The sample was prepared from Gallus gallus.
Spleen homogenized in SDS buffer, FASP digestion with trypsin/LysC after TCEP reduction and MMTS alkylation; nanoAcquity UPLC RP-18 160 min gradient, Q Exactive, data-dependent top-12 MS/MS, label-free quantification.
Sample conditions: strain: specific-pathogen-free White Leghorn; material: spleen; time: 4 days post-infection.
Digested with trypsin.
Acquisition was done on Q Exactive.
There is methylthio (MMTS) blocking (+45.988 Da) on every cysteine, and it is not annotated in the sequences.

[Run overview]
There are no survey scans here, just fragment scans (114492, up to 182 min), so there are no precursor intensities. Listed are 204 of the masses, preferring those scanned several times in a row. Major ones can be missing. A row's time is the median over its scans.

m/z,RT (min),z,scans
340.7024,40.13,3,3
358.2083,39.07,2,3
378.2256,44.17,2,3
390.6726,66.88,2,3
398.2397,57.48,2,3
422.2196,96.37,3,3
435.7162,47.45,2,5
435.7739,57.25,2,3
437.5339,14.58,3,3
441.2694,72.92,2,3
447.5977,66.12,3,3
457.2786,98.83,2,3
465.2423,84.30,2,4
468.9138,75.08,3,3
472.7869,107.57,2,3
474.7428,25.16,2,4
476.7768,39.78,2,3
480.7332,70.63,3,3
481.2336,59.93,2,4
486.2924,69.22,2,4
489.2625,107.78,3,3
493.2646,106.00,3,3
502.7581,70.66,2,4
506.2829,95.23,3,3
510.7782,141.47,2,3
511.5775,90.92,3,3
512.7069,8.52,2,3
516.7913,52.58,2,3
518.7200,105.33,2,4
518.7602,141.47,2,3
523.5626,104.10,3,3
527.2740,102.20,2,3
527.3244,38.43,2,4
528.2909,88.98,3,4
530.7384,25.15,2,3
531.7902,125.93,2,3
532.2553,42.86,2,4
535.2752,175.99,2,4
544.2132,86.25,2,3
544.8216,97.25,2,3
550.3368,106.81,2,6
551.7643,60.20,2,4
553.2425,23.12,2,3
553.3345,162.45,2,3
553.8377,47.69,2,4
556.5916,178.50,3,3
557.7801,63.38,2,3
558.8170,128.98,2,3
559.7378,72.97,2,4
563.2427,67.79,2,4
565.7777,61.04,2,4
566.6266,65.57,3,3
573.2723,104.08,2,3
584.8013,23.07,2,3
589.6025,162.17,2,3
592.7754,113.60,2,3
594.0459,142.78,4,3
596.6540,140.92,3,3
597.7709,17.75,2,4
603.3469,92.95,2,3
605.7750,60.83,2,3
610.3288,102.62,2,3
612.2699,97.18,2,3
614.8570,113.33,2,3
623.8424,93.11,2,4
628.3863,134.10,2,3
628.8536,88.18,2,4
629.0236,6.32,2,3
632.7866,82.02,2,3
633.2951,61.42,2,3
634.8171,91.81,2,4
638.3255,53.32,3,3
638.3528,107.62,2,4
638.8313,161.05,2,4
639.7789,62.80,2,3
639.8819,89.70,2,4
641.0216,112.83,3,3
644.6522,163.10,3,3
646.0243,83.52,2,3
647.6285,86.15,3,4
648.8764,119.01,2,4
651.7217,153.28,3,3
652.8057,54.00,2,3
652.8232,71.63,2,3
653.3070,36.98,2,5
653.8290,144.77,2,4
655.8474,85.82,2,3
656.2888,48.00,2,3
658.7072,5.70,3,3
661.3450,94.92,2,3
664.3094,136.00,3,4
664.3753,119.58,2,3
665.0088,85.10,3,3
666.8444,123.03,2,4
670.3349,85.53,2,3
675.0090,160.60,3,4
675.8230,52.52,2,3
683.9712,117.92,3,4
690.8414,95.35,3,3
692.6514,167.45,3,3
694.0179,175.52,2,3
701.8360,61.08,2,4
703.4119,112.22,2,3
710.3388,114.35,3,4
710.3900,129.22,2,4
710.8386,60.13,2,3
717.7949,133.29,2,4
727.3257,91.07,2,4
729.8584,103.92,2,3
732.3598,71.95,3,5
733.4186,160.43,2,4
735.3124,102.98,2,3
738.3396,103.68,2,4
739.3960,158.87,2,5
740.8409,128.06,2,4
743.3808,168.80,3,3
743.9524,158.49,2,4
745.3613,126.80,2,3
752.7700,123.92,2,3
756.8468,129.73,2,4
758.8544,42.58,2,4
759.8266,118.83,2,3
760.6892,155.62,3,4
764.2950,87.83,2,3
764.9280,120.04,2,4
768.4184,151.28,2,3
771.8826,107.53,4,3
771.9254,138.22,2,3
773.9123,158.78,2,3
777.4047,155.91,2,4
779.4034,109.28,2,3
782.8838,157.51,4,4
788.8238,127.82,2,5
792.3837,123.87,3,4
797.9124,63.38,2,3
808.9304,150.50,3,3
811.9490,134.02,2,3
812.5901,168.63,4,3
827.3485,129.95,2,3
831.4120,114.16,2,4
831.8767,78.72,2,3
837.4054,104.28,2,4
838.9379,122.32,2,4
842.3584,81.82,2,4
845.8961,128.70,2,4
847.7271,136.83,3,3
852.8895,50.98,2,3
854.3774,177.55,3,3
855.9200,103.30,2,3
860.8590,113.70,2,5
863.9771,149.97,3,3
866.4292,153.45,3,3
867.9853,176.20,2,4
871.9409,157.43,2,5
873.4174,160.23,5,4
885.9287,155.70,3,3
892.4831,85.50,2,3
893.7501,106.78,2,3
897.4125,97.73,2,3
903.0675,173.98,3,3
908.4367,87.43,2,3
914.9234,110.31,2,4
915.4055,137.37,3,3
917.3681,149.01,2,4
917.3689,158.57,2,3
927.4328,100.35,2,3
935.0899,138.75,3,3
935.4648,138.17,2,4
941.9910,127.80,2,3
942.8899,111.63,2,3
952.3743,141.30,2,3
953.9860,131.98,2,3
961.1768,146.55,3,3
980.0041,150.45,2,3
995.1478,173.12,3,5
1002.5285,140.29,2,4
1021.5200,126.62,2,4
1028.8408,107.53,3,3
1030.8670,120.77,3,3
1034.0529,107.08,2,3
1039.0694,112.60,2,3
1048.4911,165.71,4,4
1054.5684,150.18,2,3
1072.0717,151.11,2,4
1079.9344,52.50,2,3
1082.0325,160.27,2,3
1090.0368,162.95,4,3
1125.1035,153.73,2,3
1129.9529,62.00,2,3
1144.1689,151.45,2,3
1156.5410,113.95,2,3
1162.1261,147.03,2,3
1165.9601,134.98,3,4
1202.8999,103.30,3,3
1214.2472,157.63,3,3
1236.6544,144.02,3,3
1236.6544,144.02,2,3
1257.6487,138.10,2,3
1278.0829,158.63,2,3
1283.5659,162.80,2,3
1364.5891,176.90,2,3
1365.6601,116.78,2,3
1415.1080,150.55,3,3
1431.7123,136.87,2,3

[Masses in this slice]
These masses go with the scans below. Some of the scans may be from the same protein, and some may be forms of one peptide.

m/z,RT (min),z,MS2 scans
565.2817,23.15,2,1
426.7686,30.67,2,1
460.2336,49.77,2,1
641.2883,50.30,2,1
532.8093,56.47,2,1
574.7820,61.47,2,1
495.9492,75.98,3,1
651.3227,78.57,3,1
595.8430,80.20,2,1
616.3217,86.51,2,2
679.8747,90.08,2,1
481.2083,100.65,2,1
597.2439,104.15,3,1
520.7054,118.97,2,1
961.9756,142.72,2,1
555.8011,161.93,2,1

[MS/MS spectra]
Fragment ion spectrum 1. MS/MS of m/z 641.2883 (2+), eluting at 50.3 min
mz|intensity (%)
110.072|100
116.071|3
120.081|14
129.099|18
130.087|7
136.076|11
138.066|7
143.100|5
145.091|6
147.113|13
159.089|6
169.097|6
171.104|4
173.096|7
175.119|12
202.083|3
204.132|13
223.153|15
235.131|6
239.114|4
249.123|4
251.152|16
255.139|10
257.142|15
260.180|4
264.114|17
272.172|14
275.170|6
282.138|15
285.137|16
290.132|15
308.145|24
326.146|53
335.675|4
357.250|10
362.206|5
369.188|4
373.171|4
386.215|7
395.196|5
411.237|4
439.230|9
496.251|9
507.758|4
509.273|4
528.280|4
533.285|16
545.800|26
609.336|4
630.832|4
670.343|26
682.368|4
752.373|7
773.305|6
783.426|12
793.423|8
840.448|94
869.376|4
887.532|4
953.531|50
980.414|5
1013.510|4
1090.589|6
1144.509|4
Ions assigned: H immonium = 110.072; F immonium = 120.081; y1-NH3 = 130.087; y1 = 147.113; y2 = 204.132; y5²⁺ = 255.139; a2 = 257.142; y3 = 275.170; b2 = 285.137; y4 = 362.206; y5 = 509.273; b6 = 773.305; y8 = 869.376; y9-NH3 = 980.414; y10 = 1144.509
Assignment: HFQNMDFSAGK, 0.99

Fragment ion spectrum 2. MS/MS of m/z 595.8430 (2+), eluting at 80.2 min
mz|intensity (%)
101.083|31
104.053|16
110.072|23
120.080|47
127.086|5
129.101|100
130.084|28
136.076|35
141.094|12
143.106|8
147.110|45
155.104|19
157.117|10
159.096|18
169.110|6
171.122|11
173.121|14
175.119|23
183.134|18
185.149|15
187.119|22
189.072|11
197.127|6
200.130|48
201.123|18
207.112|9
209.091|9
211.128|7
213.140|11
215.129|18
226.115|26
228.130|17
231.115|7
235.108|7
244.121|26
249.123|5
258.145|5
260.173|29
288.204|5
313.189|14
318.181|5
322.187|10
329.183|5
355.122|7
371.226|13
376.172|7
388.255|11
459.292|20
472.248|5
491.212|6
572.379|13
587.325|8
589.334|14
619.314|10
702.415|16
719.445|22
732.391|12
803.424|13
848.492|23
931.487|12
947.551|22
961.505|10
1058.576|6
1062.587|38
Ions assigned: F immonium = 120.080; y1-H2O = 129.101; y1-NH3 = 130.084; y1 = 147.110; b2-H2O = 226.115; internal LAQ = 313.189; y3-NH3 = 371.226; y3 = 388.255; y4 = 459.292; b4 = 472.248; internal DVEF = 491.212; y5 = 572.379; precursor-NH3²⁺ = 587.325; b5 = 619.314; y6-NH3 = 702.415; y6 = 719.445; b6 = 732.391; b7 = 803.424; y7 = 848.492; b8 = 931.487; y8 = 947.551; y9 = 1062.587
Assignment: KDVEFLAQLK, 0.99

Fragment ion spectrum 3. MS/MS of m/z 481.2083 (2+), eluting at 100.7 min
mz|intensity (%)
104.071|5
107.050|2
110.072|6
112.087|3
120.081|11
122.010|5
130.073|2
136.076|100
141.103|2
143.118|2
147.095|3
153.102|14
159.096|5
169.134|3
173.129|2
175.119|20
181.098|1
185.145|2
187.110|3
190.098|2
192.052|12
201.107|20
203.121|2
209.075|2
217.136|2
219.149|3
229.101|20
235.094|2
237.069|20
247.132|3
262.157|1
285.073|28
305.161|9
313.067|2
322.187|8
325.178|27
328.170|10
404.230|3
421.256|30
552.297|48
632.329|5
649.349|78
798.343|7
Ions assigned: R-NH3 immonium = 112.087; F immonium = 120.081; Y immonium = 136.076; y1 = 175.119; internal PM-CO = 201.107; internal PM = 229.101; a2 = 285.073; y2-NH3 = 305.161; b2 = 313.067; y2 = 322.187; y5²⁺ = 325.178; internal PMV = 328.170; y3-NH3 = 404.230; y3 = 421.256; y4 = 552.297; y5 = 649.349; y6 = 798.343
Assignment: YCPMVFR, 0.99

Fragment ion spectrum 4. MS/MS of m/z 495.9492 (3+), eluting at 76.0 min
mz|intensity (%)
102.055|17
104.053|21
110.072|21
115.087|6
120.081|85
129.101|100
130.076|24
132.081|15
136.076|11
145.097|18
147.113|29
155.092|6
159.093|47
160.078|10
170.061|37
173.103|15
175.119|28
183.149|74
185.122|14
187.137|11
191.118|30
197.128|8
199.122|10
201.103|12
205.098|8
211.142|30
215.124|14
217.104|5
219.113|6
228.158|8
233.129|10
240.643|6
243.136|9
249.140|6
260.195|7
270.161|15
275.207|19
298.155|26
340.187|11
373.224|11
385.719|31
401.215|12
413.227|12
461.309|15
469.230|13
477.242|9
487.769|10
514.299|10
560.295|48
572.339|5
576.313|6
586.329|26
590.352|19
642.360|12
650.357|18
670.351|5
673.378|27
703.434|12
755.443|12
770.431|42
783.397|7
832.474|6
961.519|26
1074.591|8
Ions assigned: E immonium = 102.055; y1-H2O = 129.101; y1 = 147.113; W immonium = 159.093; y2 = 275.207; b2-NH3 = 298.155; y4 = 461.309; y5-H2O = 572.339; y10²⁺ = 586.329; y5 = 590.352; y6 = 703.434; b6 = 783.397; y7 = 832.474; y8 = 961.519; y9 = 1074.591
Assignment: WKPIEELESVKK, 0.99

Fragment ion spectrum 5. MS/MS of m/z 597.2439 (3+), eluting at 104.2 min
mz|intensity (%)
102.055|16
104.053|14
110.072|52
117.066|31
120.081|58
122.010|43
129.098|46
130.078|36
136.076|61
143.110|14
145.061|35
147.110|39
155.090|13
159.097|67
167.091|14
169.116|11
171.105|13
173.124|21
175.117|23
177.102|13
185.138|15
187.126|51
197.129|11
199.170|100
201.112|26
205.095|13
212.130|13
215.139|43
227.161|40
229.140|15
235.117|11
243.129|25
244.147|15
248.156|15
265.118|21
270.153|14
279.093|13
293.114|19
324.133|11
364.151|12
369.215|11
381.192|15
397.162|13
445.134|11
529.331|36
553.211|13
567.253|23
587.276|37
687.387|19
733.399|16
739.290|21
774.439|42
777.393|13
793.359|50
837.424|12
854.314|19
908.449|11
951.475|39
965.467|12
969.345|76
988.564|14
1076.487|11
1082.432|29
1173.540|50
Ions assigned: E immonium = 102.055; H immonium = 110.072; a2 = 117.066; b2 = 145.061; y2 = 248.156; y3 = 397.162; y10²⁺ = 587.276; y7 = 793.359; y9 = 1076.487; y10 = 1173.540
Assignment: SGCEGHPPWPEGICTK, 0.90

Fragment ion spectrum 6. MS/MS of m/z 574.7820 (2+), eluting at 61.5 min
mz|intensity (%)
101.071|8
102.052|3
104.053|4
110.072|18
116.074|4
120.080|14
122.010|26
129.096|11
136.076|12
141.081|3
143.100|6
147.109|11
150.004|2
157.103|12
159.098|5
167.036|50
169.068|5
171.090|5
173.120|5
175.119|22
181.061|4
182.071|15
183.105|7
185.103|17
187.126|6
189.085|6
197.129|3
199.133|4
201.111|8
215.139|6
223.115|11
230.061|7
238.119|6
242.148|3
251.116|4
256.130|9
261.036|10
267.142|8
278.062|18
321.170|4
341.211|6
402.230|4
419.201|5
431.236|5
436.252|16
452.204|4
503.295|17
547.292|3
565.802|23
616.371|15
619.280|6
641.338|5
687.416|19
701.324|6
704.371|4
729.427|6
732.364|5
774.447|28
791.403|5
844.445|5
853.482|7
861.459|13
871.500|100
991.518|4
Ions assigned: Q immonium = 101.071; a1 = 122.010; y1 = 175.119; internal IT-H2O = 197.129; internal IT = 215.139; internal PSA-H2O = 238.119; internal PSA = 256.130; b2-NH3 = 261.036; b2 = 278.062; y8²⁺ = 436.252; y4 = 503.295; y6 = 687.416; y7 = 774.447; y8-H2O = 853.482; y8 = 871.500
Assignment: CQPSAITLNR, 0.99
Looks chimeric with: RFDEAIQLR, 2+, precursor 574.31. Ions: b3 = 419.201; b5 = 619.280; y6 = 729.427; b6 = 732.364; y8 = 991.518

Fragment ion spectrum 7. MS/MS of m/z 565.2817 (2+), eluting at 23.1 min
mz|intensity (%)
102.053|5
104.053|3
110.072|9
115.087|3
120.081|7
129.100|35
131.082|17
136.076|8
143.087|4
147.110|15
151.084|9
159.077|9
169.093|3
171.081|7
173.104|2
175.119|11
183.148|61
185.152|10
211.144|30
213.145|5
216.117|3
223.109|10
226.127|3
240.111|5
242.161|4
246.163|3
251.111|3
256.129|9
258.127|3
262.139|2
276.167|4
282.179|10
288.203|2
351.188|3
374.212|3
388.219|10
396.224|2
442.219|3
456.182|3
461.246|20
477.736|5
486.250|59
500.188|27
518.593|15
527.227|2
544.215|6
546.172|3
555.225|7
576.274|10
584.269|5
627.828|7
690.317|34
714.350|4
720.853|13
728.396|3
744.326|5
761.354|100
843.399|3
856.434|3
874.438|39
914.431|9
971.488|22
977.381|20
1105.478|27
Ions assigned: a2 = 131.082; b2 = 159.077; y1 = 175.119; internal PL-CO = 183.148; internal PL = 211.144; b3 = 256.129; internal APL = 282.179; y3 = 374.212; internal PLAN = 396.224; y4 = 461.246; y9-NH3²⁺ = 477.736; y9²⁺ = 486.250; y5 = 576.274; y6 = 690.317; y7-NH3 = 744.326; y7 = 761.354; y8-H2O = 856.434; y8 = 874.438; y9 = 971.488
Assignment: SAPLANDSQAR, 0.99

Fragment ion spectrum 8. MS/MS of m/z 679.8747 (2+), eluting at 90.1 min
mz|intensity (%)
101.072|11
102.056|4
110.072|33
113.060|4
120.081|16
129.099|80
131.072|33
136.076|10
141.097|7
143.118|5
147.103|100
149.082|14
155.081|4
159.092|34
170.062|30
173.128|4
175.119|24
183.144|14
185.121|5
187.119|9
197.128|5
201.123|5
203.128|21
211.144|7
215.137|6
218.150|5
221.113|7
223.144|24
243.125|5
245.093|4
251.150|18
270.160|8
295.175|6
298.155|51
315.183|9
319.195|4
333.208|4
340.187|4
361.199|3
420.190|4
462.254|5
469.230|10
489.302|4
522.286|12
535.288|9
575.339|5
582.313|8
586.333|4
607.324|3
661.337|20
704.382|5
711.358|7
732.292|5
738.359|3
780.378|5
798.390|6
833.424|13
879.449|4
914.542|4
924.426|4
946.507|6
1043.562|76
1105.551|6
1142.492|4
Ions assigned: E immonium = 102.056; W immonium = 159.092; b2-NH3 = 298.155; b2 = 315.183; y3 = 333.208; internal PIE = 340.187; y4 = 462.254; internal PIEE = 469.230; y9²⁺ = 522.286; y5 = 575.339; internal PIEEL = 582.313; y10²⁺ = 586.333; y6 = 704.382; internal PIEELE = 711.358; y7 = 833.424; b7-NH3 = 879.449; y8 = 946.507; y9 = 1043.562
Assignment: WKPIEELESVK with an M+1 precursor, 0.99

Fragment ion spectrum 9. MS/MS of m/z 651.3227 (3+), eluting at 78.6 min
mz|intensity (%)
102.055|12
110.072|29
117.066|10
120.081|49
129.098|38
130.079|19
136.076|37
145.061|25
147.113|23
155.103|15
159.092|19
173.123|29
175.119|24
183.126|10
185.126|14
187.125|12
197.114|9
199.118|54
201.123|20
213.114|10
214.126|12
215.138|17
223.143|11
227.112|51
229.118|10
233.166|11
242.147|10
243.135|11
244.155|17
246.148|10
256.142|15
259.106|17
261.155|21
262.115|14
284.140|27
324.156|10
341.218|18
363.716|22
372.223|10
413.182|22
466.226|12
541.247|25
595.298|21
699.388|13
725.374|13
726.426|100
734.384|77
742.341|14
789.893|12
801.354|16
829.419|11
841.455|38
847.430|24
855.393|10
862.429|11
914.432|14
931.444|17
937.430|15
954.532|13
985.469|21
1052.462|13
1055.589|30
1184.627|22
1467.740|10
Ions assigned: E immonium = 102.055; a2 = 117.066; b2 = 145.061; y1 = 147.113; W immonium = 159.092; b3 = 259.106; internal PEP = 324.156; y6²⁺ = 363.716; y3 = 372.223; internal EPW = 413.182; y12-H2O²⁺ = 725.374; y6 = 726.426; y12²⁺ = 734.384; internal PWETID = 742.341; y13-H2O²⁺ = 789.893; y7 = 841.455; y14²⁺ = 847.430; y8 = 954.532; y9 = 1055.589; y10 = 1184.627; y12 = 1467.740
Assignment: SGNPEPWETIDPTRPQK, 0.99

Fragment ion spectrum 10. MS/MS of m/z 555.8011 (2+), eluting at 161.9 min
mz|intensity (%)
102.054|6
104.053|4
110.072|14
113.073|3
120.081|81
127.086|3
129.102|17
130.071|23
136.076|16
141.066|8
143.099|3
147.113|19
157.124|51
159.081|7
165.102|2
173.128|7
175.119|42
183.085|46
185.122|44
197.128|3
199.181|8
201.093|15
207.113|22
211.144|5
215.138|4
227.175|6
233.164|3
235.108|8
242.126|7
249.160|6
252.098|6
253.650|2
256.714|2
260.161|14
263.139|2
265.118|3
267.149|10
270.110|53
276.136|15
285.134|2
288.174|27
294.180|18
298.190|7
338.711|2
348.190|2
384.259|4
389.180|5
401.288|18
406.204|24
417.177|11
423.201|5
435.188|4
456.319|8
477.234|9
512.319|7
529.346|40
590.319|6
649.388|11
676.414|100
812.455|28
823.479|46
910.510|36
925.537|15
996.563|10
Ions assigned: a1 = 102.054; F immonium = 120.081; y1 = 175.119; internal LL-CO = 199.181; internal SF-CO = 207.113; internal LL = 227.175; internal SF = 235.108; b3-H2O = 270.110; internal FQ = 276.136; y5²⁺ = 338.711; y3-NH3 = 384.259; y3 = 401.288; b4-H2O = 417.177; internal FFQ = 423.201; b4 = 435.188; y4-NH3 = 512.319; y4 = 529.346; y5 = 676.414; y6 = 823.479; y7 = 910.510
Assignment: (ac)-SASFFQLLR, 0.99
Looks chimeric with: IAIYELLFK, 2+, precursor 555.33. Ions: y1 = 147.113; y2 = 294.180; b5 = 590.319; y5 = 649.388; y6 = 812.455; y7 = 925.537

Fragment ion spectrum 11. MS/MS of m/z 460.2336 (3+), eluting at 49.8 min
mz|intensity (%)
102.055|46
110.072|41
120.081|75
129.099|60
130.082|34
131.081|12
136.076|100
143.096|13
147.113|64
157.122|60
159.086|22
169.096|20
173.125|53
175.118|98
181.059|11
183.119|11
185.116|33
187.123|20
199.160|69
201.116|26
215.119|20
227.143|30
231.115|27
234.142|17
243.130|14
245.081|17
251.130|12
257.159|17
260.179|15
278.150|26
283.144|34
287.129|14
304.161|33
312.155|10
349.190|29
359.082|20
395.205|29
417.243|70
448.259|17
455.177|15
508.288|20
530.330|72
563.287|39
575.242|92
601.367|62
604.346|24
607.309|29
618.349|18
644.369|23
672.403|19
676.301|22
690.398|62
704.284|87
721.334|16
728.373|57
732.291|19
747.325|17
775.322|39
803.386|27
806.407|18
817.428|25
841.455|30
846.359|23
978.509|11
Ions assigned: H immonium = 110.072; a2 = 131.081; Y immonium = 136.076; y1 = 175.118; y3 = 395.205; y4 = 508.288; y6 = 728.373; y7 = 841.455; y8 = 978.509
Assignment: TGNQHLGYLYGR, 0.99

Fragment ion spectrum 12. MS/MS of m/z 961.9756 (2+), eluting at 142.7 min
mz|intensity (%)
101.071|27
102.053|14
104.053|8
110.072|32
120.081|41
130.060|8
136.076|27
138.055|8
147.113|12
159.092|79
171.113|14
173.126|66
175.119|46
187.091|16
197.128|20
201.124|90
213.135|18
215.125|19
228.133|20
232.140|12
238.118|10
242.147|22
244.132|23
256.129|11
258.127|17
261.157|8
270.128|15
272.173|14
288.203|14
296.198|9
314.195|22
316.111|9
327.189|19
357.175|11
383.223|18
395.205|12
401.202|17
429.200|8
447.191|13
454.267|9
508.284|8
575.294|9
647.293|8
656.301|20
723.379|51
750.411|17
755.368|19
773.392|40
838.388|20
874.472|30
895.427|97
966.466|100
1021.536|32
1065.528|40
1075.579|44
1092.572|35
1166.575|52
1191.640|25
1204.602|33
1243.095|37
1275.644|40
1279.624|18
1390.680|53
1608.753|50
Ions assigned: M immonium = 104.053; Y immonium = 136.076; a2 = 173.126; y1 = 175.119; b2 = 201.124; y2 = 232.140; b3-H2O = 296.198; internal DAE = 316.111; b4-H2O = 383.223; y3 = 395.205; internal DAEL = 429.200; internal ISMD = 447.191; y4 = 508.284; y6 = 750.411; y9 = 1075.579; y10 = 1204.602; y11 = 1275.644; y12 = 1390.680; y14 = 1608.753
Assignment: TVISMDAELPDELLYGR with an M+1 precursor, 0.90

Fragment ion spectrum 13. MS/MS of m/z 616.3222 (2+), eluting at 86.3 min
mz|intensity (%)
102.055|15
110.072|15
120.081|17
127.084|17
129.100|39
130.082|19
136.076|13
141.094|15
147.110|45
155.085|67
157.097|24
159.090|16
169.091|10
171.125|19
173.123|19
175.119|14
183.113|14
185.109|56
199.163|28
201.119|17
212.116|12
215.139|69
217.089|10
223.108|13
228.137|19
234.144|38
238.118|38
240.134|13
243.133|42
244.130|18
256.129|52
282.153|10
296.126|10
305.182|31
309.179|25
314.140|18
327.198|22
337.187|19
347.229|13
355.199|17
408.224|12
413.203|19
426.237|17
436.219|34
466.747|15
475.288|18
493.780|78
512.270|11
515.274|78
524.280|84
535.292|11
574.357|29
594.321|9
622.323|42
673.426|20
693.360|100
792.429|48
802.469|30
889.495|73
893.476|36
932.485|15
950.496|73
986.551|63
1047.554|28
Ions assigned: a2 = 157.097; y2 = 234.144; internal PGT-H2O = 238.118; internal PGT = 256.129; y3 = 305.182; internal PGTV = 355.199; internal PGTVA = 426.237; y4 = 436.219; y10-H2O²⁺ = 466.747; y11-H2O²⁺ = 515.274; y11²⁺ = 524.280; y5 = 535.292; y6 = 622.323; y7 = 693.360; y8 = 792.429; y9 = 893.476; y10-H2O = 932.485; y10 = 950.496; y11 = 1047.554
Assignment: (ac)-AAPGTVASVMASK, 0.99
Looks chimeric with: IEPSEVVQSLK, 2+, precursor 614.84. Ions: b2 = 243.133; y3 = 347.229; y4 = 475.288; y5 = 574.357; y6 = 673.426; y7 = 802.469; y8 = 889.495; y9 = 986.551

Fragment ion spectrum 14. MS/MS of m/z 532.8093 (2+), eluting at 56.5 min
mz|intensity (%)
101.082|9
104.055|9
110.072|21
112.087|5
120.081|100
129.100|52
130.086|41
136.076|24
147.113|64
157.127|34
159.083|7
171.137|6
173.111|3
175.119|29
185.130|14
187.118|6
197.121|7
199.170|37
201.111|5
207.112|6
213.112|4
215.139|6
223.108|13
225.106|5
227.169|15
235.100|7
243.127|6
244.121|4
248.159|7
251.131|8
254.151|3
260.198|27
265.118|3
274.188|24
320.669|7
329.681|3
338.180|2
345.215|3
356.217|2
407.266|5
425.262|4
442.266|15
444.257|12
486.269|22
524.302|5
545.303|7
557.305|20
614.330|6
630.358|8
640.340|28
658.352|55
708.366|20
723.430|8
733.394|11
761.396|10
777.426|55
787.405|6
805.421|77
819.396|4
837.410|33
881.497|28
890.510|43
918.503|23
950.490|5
Ions assigned: R-NH3 immonium = 112.087; F immonium = 120.081; y1-NH3 = 130.086; y1 = 147.113; y2 = 260.198; b6²⁺ = 329.681; y3 = 407.266; b4 = 486.269; b5 = 557.305; a6 = 630.358; b6-H2O = 640.340; b6 = 658.352; a7 = 777.426; b7-H2O = 787.405; b7 = 805.421; a8 = 890.510; b8 = 918.503
Assignment: RETVATFLK, 0.99

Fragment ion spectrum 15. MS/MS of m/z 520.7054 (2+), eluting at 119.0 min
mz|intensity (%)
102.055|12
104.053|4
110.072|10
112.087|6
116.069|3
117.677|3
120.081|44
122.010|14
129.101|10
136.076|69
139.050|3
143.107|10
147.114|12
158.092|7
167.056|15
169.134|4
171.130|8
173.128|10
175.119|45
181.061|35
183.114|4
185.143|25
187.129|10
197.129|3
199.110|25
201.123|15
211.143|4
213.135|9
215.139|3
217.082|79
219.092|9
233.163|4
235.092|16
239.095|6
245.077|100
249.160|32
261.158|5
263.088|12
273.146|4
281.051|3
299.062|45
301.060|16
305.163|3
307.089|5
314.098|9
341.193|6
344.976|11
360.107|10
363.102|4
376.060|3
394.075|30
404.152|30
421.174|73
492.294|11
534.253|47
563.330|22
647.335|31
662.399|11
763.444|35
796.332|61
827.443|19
Ions assigned: E immonium = 102.055; R-NH3 immonium = 112.087; y1-NH3 = 158.092; y1 = 175.119; internal LP = 211.143; a2 = 217.082; internal CL-CO = 235.092; b2 = 245.077; internal CL = 263.088; y2-NH3 = 307.089; b3-H2O = 376.060; b3 = 394.075; y3 = 421.174; y4 = 534.253; y5 = 647.335; y6 = 796.332
Assignment: DECLLPCR, 0.99

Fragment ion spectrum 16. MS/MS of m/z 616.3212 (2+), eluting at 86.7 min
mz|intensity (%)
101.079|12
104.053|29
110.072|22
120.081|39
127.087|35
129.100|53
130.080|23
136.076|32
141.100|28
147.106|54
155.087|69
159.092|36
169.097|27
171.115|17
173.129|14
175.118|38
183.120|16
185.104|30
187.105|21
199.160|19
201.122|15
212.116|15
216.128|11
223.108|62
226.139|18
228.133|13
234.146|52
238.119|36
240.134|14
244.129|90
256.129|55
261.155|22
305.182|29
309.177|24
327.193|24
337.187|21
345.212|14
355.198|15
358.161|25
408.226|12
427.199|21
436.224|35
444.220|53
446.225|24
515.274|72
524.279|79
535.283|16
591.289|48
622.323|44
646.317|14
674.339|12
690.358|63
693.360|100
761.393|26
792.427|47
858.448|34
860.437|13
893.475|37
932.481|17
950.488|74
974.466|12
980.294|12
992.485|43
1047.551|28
Same precursor as scan 13 and at about the same time. Recurring here: scan 13's y3, y4, y6, y7, y8, y9, y11 and y11²⁺.
Ions assigned: M immonium = 104.053; y2 = 234.146; internal PGT-H2O = 238.119; internal PGT = 256.129; y3 = 305.182; internal PGTV = 355.198; y4 = 436.224; y11-H2O²⁺ = 515.274; y11²⁺ = 524.279; y6 = 622.323; y7 = 693.360; y8 = 792.427; y9 = 893.475; y10-H2O = 932.481; y11 = 1047.551
Assignment: (ac)-AAPGTVASVMASK, 0.99

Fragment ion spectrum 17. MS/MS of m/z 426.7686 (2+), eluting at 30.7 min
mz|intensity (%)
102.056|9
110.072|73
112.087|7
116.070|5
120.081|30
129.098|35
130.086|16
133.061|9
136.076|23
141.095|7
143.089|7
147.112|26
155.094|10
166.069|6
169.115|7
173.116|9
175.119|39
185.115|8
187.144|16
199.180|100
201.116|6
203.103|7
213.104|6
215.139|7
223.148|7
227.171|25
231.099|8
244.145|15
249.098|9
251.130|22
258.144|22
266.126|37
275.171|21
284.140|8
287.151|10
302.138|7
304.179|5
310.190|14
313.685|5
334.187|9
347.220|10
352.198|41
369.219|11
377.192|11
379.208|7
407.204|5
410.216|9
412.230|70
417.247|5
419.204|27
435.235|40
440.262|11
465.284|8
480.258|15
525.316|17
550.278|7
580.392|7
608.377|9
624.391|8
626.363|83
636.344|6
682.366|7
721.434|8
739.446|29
Ions assigned: H immonium = 110.072; y1-NH3 = 130.086; y1 = 147.112; internal LT-CO = 187.144; a2 = 199.180; internal LT = 215.139; y2-NH3 = 258.144; internal HQ = 266.126; y2 = 275.171; y5²⁺ = 313.685; internal TIH-H2O = 334.187; internal TIH = 352.198; internal IHQ = 379.208; y3 = 412.230; internal LTIH = 465.284; internal TIHQ = 480.258; y4 = 525.316; y5 = 626.363; y6-H2O = 721.434; y6 = 739.446
Assignment: LLTIHQK, 0.99

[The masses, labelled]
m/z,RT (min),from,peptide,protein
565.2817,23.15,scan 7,SAPLANDSQAR,PIP4K2A
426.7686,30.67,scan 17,LLTIHQK,C10H15ORF48
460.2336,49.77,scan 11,TGNQHLGYLYGR,NPLOC4
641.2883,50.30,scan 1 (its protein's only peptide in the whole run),HFQNMDFSAGK,15iTBGb-5 (rests on one peptide)
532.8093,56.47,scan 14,RETVATFLK,NPLOC4
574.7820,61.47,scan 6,CQPSAITLNR,NPLOC4
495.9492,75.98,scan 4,WKPIEELESVKK,C10H15ORF48
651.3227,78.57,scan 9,SGNPEPWETIDPTRPQK,C10H15ORF48
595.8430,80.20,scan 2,KDVEFLAQLK,PIP4K2A
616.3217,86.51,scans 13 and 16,(ac)-AAPGTVASVMASK,PIP4K2A
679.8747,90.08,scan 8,WKPIEELESVK with an M+1 precursor,C10H15ORF48
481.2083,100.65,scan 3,YCPMVFR,PIP4K2A
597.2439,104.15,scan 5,SGCEGHPPWPEGICTK,NPLOC4
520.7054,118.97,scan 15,DECLLPCR,NPLOC4
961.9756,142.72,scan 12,TVISMDAELPDELLYGR with an M+1 precursor,LANCL2
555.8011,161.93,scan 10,(ac)-SASFFQLLR,C10H15ORF48

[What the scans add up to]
- Scans 2, 3, 7, 13 and 16: 4 peptides of Phosphatidylinositol 5-phosphate 4-kinase type-2 alpha (PIP4K2A, Q5F356). These scans cover residues 2-14, 92-98, 118-128 and 260-269 of its 405 residues.
- Scans 4, 8, 9, 10 and 17: 5 peptides of Chromosome 10 open reading frame, human C15orf48 (C10H15ORF48, A0A8V0YYX0). These scans cover residues 2-10 and 48-83 of its 86 residues.
- Scans 5, 6, 11, 14 and 15: 5 peptides of Nuclear protein localization protein 4 homolog (NPLOC4, A0A8V1ADC7). These scans cover residues 77-85, 247-272, 299-310 and 452-459 of its 663 residues.